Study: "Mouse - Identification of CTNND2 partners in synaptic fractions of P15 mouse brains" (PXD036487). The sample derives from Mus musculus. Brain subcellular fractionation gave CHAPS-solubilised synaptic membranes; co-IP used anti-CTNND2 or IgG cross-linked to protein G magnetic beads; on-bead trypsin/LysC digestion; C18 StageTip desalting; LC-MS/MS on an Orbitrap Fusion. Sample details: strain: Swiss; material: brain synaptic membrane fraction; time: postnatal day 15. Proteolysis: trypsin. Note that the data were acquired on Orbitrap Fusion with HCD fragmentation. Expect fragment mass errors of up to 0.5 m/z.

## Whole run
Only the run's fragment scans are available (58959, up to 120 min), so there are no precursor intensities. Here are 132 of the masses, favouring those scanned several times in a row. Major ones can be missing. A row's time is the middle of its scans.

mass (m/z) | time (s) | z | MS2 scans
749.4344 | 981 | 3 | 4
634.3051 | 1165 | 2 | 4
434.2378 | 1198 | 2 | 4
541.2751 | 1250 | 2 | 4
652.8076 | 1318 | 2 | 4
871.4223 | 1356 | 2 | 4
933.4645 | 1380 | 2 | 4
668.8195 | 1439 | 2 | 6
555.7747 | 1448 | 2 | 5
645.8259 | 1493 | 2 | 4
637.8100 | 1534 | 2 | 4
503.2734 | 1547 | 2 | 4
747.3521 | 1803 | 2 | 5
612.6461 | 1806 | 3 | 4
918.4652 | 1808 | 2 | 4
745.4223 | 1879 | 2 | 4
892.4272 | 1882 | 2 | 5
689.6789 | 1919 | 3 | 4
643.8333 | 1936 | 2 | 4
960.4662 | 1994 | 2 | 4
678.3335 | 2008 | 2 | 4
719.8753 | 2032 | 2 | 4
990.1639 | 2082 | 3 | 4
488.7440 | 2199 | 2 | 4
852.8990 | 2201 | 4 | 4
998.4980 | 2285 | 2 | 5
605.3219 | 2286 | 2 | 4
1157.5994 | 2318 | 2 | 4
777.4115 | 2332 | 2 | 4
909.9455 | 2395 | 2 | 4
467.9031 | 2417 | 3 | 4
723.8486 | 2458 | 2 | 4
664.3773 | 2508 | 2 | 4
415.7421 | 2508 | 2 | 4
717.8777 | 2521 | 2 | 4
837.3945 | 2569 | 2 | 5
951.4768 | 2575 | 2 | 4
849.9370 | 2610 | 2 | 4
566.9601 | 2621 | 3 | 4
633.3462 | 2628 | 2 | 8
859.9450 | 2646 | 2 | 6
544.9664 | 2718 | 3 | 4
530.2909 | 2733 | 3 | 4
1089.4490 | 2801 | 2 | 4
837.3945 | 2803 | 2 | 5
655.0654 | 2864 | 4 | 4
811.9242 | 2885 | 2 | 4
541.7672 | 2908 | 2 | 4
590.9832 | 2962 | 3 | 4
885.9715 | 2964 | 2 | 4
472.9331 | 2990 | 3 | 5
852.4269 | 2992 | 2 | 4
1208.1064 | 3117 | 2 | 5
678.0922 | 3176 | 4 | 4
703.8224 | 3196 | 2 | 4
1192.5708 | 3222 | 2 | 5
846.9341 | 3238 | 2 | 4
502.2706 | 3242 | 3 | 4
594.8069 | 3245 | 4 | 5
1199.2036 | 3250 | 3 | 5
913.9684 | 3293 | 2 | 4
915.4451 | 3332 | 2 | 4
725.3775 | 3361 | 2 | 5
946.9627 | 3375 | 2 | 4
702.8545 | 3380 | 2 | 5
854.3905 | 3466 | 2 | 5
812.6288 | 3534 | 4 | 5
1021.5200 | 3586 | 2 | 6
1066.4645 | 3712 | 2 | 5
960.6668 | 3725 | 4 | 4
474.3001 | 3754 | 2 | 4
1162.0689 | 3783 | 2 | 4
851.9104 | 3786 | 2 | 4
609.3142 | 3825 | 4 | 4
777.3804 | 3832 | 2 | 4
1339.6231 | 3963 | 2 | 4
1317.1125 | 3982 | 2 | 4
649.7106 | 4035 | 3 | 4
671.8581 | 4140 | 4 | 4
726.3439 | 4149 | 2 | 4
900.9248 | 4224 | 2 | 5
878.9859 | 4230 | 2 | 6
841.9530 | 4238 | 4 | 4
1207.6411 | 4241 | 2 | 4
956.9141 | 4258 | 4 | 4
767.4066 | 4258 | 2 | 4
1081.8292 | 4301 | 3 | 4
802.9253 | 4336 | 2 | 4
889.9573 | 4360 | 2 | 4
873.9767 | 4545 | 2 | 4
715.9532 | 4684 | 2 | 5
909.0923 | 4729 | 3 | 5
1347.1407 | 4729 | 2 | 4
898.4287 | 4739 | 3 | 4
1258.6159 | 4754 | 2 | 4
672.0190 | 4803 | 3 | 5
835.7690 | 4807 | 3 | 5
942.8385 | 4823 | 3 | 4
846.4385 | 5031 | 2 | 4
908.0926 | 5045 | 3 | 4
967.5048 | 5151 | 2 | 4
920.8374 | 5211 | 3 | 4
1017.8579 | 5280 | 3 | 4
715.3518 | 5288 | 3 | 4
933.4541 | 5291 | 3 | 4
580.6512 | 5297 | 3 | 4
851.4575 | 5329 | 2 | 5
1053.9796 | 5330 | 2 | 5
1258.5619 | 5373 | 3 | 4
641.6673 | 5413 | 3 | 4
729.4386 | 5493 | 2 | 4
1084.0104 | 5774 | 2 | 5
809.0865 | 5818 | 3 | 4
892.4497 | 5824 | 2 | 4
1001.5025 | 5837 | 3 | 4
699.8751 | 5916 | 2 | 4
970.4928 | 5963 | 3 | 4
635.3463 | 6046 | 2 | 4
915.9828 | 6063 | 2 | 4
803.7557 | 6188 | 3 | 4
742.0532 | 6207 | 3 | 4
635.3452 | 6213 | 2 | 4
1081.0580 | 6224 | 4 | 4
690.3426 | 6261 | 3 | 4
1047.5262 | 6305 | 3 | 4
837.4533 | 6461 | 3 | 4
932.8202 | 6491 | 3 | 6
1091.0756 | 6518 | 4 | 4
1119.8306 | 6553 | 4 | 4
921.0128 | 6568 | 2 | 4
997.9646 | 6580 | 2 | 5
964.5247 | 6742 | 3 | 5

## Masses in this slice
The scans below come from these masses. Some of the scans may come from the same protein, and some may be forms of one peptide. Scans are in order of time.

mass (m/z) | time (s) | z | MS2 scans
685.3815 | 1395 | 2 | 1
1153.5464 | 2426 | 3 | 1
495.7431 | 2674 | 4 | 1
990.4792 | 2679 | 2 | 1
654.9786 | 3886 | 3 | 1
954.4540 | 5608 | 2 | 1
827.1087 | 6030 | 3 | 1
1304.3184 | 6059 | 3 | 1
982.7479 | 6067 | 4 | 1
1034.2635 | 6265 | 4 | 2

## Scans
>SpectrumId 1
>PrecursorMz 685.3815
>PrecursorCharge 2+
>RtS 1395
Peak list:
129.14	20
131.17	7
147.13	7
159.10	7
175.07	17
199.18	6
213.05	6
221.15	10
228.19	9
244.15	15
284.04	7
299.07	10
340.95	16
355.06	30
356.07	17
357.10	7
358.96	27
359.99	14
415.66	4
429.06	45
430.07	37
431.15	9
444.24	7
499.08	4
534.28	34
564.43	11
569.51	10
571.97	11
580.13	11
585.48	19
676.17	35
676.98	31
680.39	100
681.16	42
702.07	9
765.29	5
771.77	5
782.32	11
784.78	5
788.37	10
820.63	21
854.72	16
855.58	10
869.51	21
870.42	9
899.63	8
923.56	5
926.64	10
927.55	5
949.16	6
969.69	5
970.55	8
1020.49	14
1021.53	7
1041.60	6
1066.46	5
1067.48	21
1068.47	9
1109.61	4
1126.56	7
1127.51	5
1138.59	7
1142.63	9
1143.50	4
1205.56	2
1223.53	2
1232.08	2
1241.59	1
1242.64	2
Annotation:
- y1 +K, 147.13
- y2 +P, 244.15
- y7, 926.64
- y8 +D, 1041.60
- y9 +T, 1142.63
- y9^2, 571.97
- y10 +V, 1241.59
- b2 +KV, 228.19
- b4 +TD, 444.24
- b7^2 +FEH, 429.06
- b9 +RI, 1126.56
- y1-H2O, 129.14
- b9-NH3, 1109.61
- b10-H2O, 1205.56
- precursor-H2O^2, 676.17
- y7 13C, 927.55
- b9 13C, 1127.51
- y9 13C, 1143.50
Best hit: KVTDFEHRIPK (high)
From: ATP-dependent 6-phosphofructokinase, platelet type (Pfkp, Q9WUA3)

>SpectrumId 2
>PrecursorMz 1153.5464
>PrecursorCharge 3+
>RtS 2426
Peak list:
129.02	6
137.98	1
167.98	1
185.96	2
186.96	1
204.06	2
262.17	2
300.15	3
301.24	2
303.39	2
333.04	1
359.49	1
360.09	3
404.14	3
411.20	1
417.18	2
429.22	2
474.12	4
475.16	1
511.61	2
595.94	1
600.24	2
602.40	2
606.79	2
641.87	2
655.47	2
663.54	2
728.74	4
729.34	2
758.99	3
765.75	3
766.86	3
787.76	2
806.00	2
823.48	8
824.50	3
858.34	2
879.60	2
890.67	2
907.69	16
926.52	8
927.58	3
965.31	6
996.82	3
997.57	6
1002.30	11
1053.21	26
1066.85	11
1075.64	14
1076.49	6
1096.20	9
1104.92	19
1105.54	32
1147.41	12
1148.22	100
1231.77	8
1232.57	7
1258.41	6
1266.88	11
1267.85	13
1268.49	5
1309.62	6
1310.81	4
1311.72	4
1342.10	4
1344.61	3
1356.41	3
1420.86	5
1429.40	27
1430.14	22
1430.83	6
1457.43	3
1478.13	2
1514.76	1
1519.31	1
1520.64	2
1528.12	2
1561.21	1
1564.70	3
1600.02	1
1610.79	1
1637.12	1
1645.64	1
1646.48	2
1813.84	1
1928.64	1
Annotation:
- y2 +DK, 262.17
- y4 +AA, 404.14
- y10, 926.52
- y11 +A, 997.57
- y14 +PSK, 1309.62
- y14^2, 655.47
- y19^2, 907.69
- y20^2 +D, 965.31
- y29^2, 1429.40
- y33^3, 1053.21
- y34^3 +E, 1096.20
- b3 +[Acetyl]-MEG, 360.09
- b5 +GG, 474.12
- b16^2, 823.48
- b20^2, 1002.30
- b21^2 +F, 1075.64
- b24^2 +PSK, 1231.77
- b25^2 +A, 1266.88
- b29^2, 1430.14
- b34^3, 1104.92
- b27-H2O^2, 1342.10
- b33^3 or b21-H2O^2, 1066.85
- b5 13C, 475.16
- y10 13C, 927.58
- y14 13C, 1310.81
Best hit: [Acetyl]-MEGGGKPNSASNSRDDGNSVFPSKAPATGPVAADK (fairly high)
From: Potassium/sodium hyperpolarization-activated cyclic nucleotide-gated channel 1 (Hcn1, O88704)

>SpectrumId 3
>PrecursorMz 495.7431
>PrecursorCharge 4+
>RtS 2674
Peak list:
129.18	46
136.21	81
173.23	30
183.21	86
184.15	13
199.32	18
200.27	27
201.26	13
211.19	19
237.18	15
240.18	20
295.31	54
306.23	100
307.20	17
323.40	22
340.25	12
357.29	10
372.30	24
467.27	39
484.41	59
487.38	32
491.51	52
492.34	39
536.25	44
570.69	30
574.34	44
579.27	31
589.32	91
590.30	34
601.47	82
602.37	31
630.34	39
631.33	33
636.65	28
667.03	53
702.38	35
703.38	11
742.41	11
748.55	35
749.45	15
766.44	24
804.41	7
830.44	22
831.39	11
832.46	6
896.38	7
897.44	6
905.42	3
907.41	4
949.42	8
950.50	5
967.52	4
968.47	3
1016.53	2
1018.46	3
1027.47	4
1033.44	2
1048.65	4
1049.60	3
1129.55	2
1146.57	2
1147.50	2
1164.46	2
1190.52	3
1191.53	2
Annotation:
- y2 +MR, 306.23
- y5 +PAD, 589.32
- y5^2, 295.31
- y6 +L, 702.38
- y7 +K, 830.44
- y8 +H, 967.52
- y8^2, 484.41
- y8^3, 323.40
- y9^3 +F, 372.30
- y10^2 +S, 601.47
- y11^2 +M, 667.03
- y12^2 +Y, 748.55
- b3 +QVE, 357.29
- b3-NH3, 340.25
- b4-H2O, 467.27
- b5-H2O, 630.34
- a2, 200.27
- b2-NH3 or y3^2, 211.19
- precursor-H2O^4, 491.51
- Y immonium, 136.21
- y5 13C, 590.30
- y6 13C, 703.38
- y7 13C, 831.39
- y8 13C, 968.47
Best hit: QVEQYMSFHKLPADMR (high)
From: Potassium/sodium hyperpolarization-activated cyclic nucleotide-gated channel 1 (Hcn1, O88704)

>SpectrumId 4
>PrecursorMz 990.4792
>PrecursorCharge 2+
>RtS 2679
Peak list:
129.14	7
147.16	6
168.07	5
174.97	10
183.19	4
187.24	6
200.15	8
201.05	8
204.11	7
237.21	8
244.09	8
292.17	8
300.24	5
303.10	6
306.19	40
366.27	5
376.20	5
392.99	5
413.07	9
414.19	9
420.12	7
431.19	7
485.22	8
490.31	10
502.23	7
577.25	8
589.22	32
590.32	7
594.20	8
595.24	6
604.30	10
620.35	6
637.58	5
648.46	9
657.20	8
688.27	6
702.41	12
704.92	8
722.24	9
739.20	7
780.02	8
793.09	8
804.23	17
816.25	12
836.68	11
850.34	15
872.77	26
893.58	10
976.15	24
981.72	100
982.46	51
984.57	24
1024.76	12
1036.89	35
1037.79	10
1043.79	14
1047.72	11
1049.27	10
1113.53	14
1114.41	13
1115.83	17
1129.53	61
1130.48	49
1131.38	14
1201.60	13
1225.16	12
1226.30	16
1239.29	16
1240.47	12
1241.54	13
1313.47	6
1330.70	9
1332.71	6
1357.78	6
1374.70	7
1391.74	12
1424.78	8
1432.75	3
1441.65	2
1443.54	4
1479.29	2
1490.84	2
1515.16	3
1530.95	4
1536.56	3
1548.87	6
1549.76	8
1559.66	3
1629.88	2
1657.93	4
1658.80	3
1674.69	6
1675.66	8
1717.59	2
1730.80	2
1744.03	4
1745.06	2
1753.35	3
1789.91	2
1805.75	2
The same neutral mass as scan 3, at another charge and at about the same time. The peaks in common include scan 3's y2, y5 and y6.
Annotation:
- y1 +R, 174.97
- y2 +M, 306.19
- y5 +PAD, 589.22
- y6 +L, 702.41
- y10, 1201.60
- y11 +M, 1332.71
- b4, 485.22
- b5 +Y, 648.46
- b11, 1391.74
- b13 +PA, 1559.66
- b14 +D, 1674.69
- b15 +M, 1805.75
- b11-NH3, 1374.70
- a2, 200.15
- a5, 620.35
- precursor-H2O^2, 981.72
- precursor-NH3^2, 982.46
- y5 13C, 590.32
- b14 13C, 1675.66
Best hit: QVEQYMSFHKLPADMR (fairly high)
From: Potassium/sodium hyperpolarization-activated cyclic nucleotide-gated channel 1 (Hcn1, O88704)

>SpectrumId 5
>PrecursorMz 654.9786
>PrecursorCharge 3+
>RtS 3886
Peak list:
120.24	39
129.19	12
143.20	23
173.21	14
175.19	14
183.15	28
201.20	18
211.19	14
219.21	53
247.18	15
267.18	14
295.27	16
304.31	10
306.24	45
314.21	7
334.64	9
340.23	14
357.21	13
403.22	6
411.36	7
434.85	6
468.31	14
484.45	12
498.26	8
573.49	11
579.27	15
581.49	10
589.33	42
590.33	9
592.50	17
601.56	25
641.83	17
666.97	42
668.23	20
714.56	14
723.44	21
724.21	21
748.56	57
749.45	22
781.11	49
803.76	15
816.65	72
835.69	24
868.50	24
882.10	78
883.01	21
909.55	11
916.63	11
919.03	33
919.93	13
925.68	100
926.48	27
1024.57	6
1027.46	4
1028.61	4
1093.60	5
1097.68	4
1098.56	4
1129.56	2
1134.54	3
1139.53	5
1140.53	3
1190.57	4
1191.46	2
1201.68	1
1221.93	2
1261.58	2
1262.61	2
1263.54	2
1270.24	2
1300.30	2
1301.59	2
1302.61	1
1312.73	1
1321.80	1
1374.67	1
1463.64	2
Relative to scan 3, this peptide measures about 17.03 Da lighter. The peaks in common include that scan's y2, y5, y5^2, y8^2, y10^2, y11^2 and y12^2. Shifted by that mass: that scan's b3 to 340.23.
Annotation:
- y1 +R, 175.19
- y2 +M, 306.24
- y5 +PAD, 589.33
- y5^2, 295.27
- y8^2 +HKL, 484.45
- y10 +SF, 1201.68
- y10^2, 601.56
- y11^2 +M, 666.97
- y12^2 +Y, 748.56
- b2 +[Gln->pyro-Glu]-QV, 211.19
- b3 +E, 340.23
- b4 +Q, 468.31
- b10, 1261.58
- b11 +L, 1374.67
- y3-H2O, 403.22
- y9-NH3, 1097.68
- y10-H2O^2, 592.50
- a2, 183.15
- F immonium, 120.24
- y5 13C, 590.33
Best hit: [Gln->pyro-Glu]-QVEQYMSFHKLPADMR (high)
From: Potassium/sodium hyperpolarization-activated cyclic nucleotide-gated channel 1 (Hcn1, O88704)

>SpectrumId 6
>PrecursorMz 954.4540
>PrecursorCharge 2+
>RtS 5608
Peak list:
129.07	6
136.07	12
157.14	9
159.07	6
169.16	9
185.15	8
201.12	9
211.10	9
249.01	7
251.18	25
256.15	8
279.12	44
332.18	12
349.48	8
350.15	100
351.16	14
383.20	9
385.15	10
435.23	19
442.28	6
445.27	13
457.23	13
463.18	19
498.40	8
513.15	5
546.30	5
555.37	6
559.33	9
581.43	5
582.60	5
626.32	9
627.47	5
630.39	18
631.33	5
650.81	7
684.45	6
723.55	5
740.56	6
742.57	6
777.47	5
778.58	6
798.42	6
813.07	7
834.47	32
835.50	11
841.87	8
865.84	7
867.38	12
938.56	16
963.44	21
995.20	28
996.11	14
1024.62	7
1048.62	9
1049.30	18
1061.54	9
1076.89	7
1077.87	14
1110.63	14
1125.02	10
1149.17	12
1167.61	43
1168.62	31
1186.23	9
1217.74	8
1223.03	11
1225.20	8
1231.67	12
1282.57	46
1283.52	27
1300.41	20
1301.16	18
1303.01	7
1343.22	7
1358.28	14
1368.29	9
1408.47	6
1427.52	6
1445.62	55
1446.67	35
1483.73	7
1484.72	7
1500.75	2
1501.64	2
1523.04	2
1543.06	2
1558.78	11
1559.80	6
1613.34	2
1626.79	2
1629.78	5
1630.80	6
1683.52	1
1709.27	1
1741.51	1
Annotation:
- y5, 559.33
- y6 +A, 630.39
- y7 +F, 777.47
- y8 +G, 834.47
- y9 +E, 963.44
- y10 +F, 1110.63
- y11 +G, 1167.61
- y12 +D, 1282.57
- y13 +Y, 1445.62
- y14 +I, 1558.78
- y15 +A, 1629.78
- b2 +MF, 279.12
- b3 +A, 350.15
- b4 +I, 463.18
- b5 +Y, 626.32
- b7 +DG, 798.42
- y1-H2O, 129.07
- b3-H2O, 332.18
- b15-H2O, 1630.80
- a2, 251.18
- a4, 435.23
- y4 or b4-H2O, 445.27
- Y immonium, 136.07
- b3 13C, 351.16
- b5 13C, 627.47
- y6 13C, 631.33
- y8 13C, 835.50
- y11 13C, 1168.62
- y12 13C, 1283.52
- y13 13C, 1446.67
- y14 13C, 1559.80
Best hit: MFAIYDGFEGFANGQIK (high)
From: ATP-dependent 6-phosphofructokinase, platelet type (Pfkp, Q9WUA3)

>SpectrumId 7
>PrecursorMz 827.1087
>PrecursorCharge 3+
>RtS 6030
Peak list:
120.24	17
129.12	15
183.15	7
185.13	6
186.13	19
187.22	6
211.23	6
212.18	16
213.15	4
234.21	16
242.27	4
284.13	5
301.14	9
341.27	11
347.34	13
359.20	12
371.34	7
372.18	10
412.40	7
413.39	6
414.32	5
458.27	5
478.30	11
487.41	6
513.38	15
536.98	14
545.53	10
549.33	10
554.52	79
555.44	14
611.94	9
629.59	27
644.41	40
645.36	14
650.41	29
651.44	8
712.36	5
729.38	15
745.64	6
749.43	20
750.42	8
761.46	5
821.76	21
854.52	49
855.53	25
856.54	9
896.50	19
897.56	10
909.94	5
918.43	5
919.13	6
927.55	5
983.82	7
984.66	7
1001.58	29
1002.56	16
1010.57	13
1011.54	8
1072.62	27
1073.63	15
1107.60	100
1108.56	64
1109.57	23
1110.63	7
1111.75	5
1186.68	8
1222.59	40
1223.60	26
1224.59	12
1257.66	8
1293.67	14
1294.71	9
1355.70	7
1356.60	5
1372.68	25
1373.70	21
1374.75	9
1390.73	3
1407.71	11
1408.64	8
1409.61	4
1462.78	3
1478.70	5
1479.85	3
Annotation:
- y2 +SK, 234.21
- y3 +L, 347.34
- y4 +M, 478.30
- y5 +A, 549.33
- y6 +T, 650.41
- y7 +V, 749.43
- y8 +F, 896.50
- y9 +N, 1010.57
- y10 +P, 1107.60
- y10^2, 554.52
- y11 +D, 1222.59
- y11^2, 611.94
- y12 +A, 1293.67
- y13 +N, 1407.71
- y14 +A, 1478.70
- y17^2 +PLF, 918.43
- b2 +KL, 242.27
- b3 +V, 341.27
- b4 +A, 412.40
- b5 +T, 513.38
- b6 +M, 644.41
- b7^2 +P, 371.34
- b8 +L, 854.52
- b10 +FA, 1072.62
- b10^2, 536.98
- b11 +N, 1186.68
- b12 +A, 1257.66
- b12^2, 629.59
- b13 +D, 1372.68
- y1-H2O, 129.12
- y13-NH3, 1390.73
- b13-NH3, 1355.70
- b9 or b19^2, 1001.58
- b6 13C, 645.36
- y6 13C, 651.44
- y7 13C, 750.42
- b8 13C, 855.53
- y8 13C, 897.56
- y9 13C, 1011.54
- b10 13C, 1073.63
- y10 13C, 1108.56
- y11 13C, 1223.60
- y12 13C, 1294.71
- b13-NH3 13C, 1356.60
- b13 13C, 1373.70
- y13 13C, 1408.64
- y14 13C, 1479.85
Best hit: KLVATMPLFANADPNFVTAMLSK (high)
From: Potassium/sodium hyperpolarization-activated cyclic nucleotide-gated channel 1 (Hcn1, O88704)

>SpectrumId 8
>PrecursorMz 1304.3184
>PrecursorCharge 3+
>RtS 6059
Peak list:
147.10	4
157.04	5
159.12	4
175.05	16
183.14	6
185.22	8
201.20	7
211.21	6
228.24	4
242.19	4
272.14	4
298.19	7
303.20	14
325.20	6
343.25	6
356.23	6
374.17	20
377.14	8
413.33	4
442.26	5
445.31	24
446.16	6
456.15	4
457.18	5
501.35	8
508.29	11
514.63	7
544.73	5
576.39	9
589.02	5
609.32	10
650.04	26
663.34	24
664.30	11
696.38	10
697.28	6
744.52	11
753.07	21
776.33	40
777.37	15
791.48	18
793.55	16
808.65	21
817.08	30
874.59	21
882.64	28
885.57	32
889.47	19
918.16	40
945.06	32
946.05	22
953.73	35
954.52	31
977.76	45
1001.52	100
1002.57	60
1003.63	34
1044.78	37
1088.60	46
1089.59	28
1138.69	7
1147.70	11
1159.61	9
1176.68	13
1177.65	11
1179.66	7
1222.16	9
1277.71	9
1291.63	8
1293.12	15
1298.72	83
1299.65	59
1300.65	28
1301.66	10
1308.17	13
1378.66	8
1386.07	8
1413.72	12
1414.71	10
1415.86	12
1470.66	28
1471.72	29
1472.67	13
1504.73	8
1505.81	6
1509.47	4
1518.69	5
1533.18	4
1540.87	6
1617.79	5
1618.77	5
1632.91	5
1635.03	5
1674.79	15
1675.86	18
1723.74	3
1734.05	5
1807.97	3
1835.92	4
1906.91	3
Annotation:
- y1 +R, 175.05
- y2 +Q, 303.20
- y3 +A, 374.17
- y4 +A, 445.31
- y5 +M, 576.39
- y6 +S, 663.34
- y7 +Q, 791.48
- y9 +PL, 1001.52
- y9^2, 501.35
- y10 +S, 1088.60
- y10^2, 544.73
- y12 +PL, 1298.72
- y12^2, 650.04
- y13 +D, 1413.72
- y14 +G, 1470.66
- y15 +F, 1617.79
- y16 +G, 1674.79
- y18 +TM, 1906.91
- b3 +QTI, 343.25
- b10, 1176.68
- b10^2, 589.02
- b11 +T, 1277.71
- b12^2 +N, 696.38
- b13^2 +L, 753.07
- b14 +Q, 1632.91
- b14^2, 817.08
- b15^2 +M, 882.64
- b16^2 +A, 918.16
- b21^2, 1147.70
- b32^2, 1734.05
- y1-H2O, 157.04
- y3-H2O, 356.23
- y27-H2O^2, 1415.86
- b3-H2O, 325.20
- b10-NH3, 1159.61
- b19-H2O^2, 1044.78
- b21-H2O^2, 1138.69
- b17^2 or y18^2, 953.73
- y4 13C, 446.16
- y6 13C, 664.30
- y9 13C, 1002.57
- y10 13C, 1089.59
- b10 13C, 1177.65
- y12 13C, 1299.65
- y13 13C, 1414.71
- y14 13C, 1471.72
- y15 13C, 1618.77
- y16 13C, 1675.86
Best hit: QTIAHQQQQLTNLQMAAVTMGFGDPLSPLQSMAAQR (high)
From: Poly(U)-binding-splicing factor PUF60 (Puf60, Q3UEB3)

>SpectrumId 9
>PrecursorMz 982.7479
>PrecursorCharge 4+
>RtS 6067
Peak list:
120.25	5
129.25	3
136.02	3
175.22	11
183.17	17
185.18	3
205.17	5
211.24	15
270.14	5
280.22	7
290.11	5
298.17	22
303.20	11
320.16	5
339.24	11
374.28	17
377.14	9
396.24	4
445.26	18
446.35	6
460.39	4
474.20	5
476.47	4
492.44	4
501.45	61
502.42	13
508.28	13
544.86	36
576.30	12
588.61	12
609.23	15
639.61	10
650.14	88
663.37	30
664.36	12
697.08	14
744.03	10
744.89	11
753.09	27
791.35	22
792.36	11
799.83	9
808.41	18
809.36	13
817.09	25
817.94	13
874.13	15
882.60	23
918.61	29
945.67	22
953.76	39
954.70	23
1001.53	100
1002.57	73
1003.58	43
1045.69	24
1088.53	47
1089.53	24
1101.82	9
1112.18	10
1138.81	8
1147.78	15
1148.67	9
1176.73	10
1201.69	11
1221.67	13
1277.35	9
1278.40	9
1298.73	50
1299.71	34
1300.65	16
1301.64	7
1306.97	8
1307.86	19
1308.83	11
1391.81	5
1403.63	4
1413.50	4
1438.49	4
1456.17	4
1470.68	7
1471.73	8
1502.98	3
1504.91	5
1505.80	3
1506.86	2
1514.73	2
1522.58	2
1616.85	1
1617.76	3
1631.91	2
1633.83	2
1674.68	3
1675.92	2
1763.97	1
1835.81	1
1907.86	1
Annotation:
- y1 +R, 175.22
- y2 +Q, 303.20
- y3 +A, 374.28
- y4 +A, 445.26
- y5 +M, 576.30
- y6 +S, 663.37
- y7 +Q, 791.35
- y9 +PL, 1001.53
- y9^2, 501.45
- y10 +S, 1088.53
- y10^2, 544.86
- y11 +L, 1201.69
- y12 +P, 1298.73
- y12^2, 650.14
- y14 +GD, 1470.68
- y15 +F, 1617.76
- b10, 1176.73
- b11^2 +T, 639.61
- b12 +N, 1391.81
- b13 +L, 1504.91
- b13^2, 753.09
- b14^2 +Q, 817.09
- b15 +M, 1763.97
- b15^2, 882.60
- b17^2 +AA, 953.76
- F immonium, 120.25
- y4 13C, 446.35
- y6 13C, 664.36
- y7 13C, 792.36
- y9 13C, 1002.57
- y10 13C, 1089.53
- y12 13C, 1299.71
- b13 13C, 1505.80
Best hit: QTIAHQQQQLTNLQMAAVTM[Oxidation]GFGDPLSPLQSMAAQR selected as M+1 (low); alternatively QTIAHQQQQLTNLQM[Oxidation]AAVTMGFGDPLSPLQSMAAQR selected as M+1 (very low)
Positional isomers that this scan does not fully resolve.
From: Poly(U)-binding-splicing factor PUF60 (Puf60, Q3UEB3), if the peptide is right

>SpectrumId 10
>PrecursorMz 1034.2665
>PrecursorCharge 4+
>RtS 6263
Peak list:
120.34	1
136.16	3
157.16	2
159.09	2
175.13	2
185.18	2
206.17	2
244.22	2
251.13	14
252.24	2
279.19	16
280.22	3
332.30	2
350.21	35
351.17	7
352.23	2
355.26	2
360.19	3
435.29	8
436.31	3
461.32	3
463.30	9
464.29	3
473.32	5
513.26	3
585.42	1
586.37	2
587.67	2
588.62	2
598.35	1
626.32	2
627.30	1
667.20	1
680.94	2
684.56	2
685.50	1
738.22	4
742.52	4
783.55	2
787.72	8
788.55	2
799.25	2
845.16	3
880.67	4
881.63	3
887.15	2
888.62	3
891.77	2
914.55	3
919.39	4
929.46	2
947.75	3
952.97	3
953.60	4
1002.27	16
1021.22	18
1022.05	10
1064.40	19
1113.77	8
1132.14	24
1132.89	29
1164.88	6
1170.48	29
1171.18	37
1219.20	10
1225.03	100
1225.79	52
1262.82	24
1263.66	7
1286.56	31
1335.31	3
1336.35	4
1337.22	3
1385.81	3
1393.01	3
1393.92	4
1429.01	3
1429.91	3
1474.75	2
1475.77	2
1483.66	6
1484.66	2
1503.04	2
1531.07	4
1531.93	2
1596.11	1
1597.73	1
Compared with scan 6, the neutral mass is about 2226.14 Da heavier. The peaks in common include scan 6's b2, b3, b4 and b5.
Annotation:
- y4, 461.32
- y9, 888.62
- y13^2, 680.94
- y15 +GG, 1474.75
- y16^2 +V, 787.72
- y17^2 +D, 845.16
- y18^2 +A, 880.67
- y20^2 +GW, 1002.27
- y26^2, 1336.35
- y28^2 +AN, 1429.01
- y30^3 +GF, 1021.22
- y33^3 +GFE, 1132.14
- y34^3 +D, 1170.48
- y35^3 +Y, 1225.03
- b2 +MF, 279.19
- b3 +A, 350.21
- b4 +I, 463.30
- b5 +Y, 626.32
- y1-H2O, 157.16
- b3-H2O, 332.30
- a2, 251.13
- a4, 435.29
- Y immonium, 136.16
- b3 13C, 351.17
- b4 13C, 464.29
- b5 13C, 627.30
- y15 13C, 1475.77
Best hit: MFAIYDGFEGFANGQIKEIGWADVGGWTGQGGSILGTKR (fairly high)
From: ATP-dependent 6-phosphofructokinase, platelet type (Pfkp, Q9WUA3)

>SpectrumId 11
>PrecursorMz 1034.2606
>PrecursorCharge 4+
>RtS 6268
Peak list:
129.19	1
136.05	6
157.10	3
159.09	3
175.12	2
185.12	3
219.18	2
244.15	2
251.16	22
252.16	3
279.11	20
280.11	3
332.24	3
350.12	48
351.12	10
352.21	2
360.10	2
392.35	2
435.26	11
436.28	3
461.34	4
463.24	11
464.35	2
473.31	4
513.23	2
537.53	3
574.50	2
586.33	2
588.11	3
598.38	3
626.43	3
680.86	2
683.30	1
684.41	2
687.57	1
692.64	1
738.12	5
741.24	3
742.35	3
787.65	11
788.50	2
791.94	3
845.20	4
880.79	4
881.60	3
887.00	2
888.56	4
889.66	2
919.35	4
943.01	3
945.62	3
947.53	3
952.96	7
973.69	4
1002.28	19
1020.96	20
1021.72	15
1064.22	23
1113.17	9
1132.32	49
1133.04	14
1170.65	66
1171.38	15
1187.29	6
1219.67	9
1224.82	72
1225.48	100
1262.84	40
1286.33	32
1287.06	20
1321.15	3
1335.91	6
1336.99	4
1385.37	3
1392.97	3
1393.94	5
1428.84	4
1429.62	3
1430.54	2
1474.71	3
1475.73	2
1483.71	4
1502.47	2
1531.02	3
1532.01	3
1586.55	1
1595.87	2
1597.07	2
The same precursor as scan 10 and at about the same time. The peaks in common include scan 10's y15, y16^2, y20^2, y28^2, y30^3, y33^3, y34^3 and y35^3.
Annotation:
- y1 +R, 175.12
- y4 +GTK, 461.34
- y9, 888.56
- y15, 1474.71
- y15^2, 738.12
- y16^2 +V, 787.65
- y19^2 +WAD, 973.69
- y20^2 +G, 1002.28
- y23^2 +KEI, 1187.29
- y28^2, 1428.84
- y30^3 +GF, 1020.96
- y31^3 +E, 1064.22
- y32^3 +F, 1113.17
- y33^3 +G, 1132.32
- y34^3 +D, 1170.65
- y35^3 +Y, 1224.82
- y37^3 +AI, 1286.33
- b2 +MF, 279.11
- b3 +A, 350.12
- b4 +I, 463.24
- b5 +Y, 626.43
- b6 +D, 741.24
- y1-H2O, 157.10
- b3-H2O, 332.24
- a2, 251.16
- a4, 435.26
- Y immonium, 136.05
- W immonium, 159.09
- b3 13C, 351.12
- b4 13C, 464.35
- y9 13C, 889.66
- y15 13C, 1475.73
Best hit: MFAIYDGFEGFANGQIKEIGWADVGGWTGQGGSILGTKR (high)
From: ATP-dependent 6-phosphofructokinase, platelet type (Pfkp, Q9WUA3)

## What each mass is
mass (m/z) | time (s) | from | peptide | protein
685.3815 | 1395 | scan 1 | KVTDFEHRIPK | Pfkp
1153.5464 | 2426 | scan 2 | [Acetyl]-MEGGGKPNSASNSRDDGNSVFPSKAPATGPVAADK | Hcn1
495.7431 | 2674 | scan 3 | QVEQYMSFHKLPADMR | Hcn1
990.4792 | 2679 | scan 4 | QVEQYMSFHKLPADMR | Hcn1
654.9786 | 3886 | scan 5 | [Gln->pyro-Glu]-QVEQYMSFHKLPADMR | Hcn1
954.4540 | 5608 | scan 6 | MFAIYDGFEGFANGQIK | Pfkp
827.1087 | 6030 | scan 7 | KLVATMPLFANADPNFVTAMLSK | Hcn1
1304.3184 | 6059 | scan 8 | QTIAHQQQQLTNLQMAAVTMGFGDPLSPLQSMAAQR | Puf60
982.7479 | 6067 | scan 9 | QTIAHQQQQLTNLQMAAVTM[Oxidation]GFGDPLSPLQSMAAQR selected as M+1 (uncertain) | Puf60, if the peptide is right
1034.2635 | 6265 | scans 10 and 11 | MFAIYDGFEGFANGQIKEIGWADVGGWTGQGGSILGTKR | Pfkp

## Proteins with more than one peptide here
- Scans 1, 6, 10 and 11: 3 peptides of ATP-dependent 6-phosphofructokinase, platelet type (Pfkp, Q9WUA3). These scans cover residues 442-480 and 736-746 of its 784 residues.
- Scans 2, 3, 4, 5 and 7: 3 peptides of Potassium/sodium hyperpolarization-activated cyclic nucleotide-gated channel 1 (Hcn1, O88704). These scans cover residues 1-35, 402-417 and 457-479 of its 910 residues.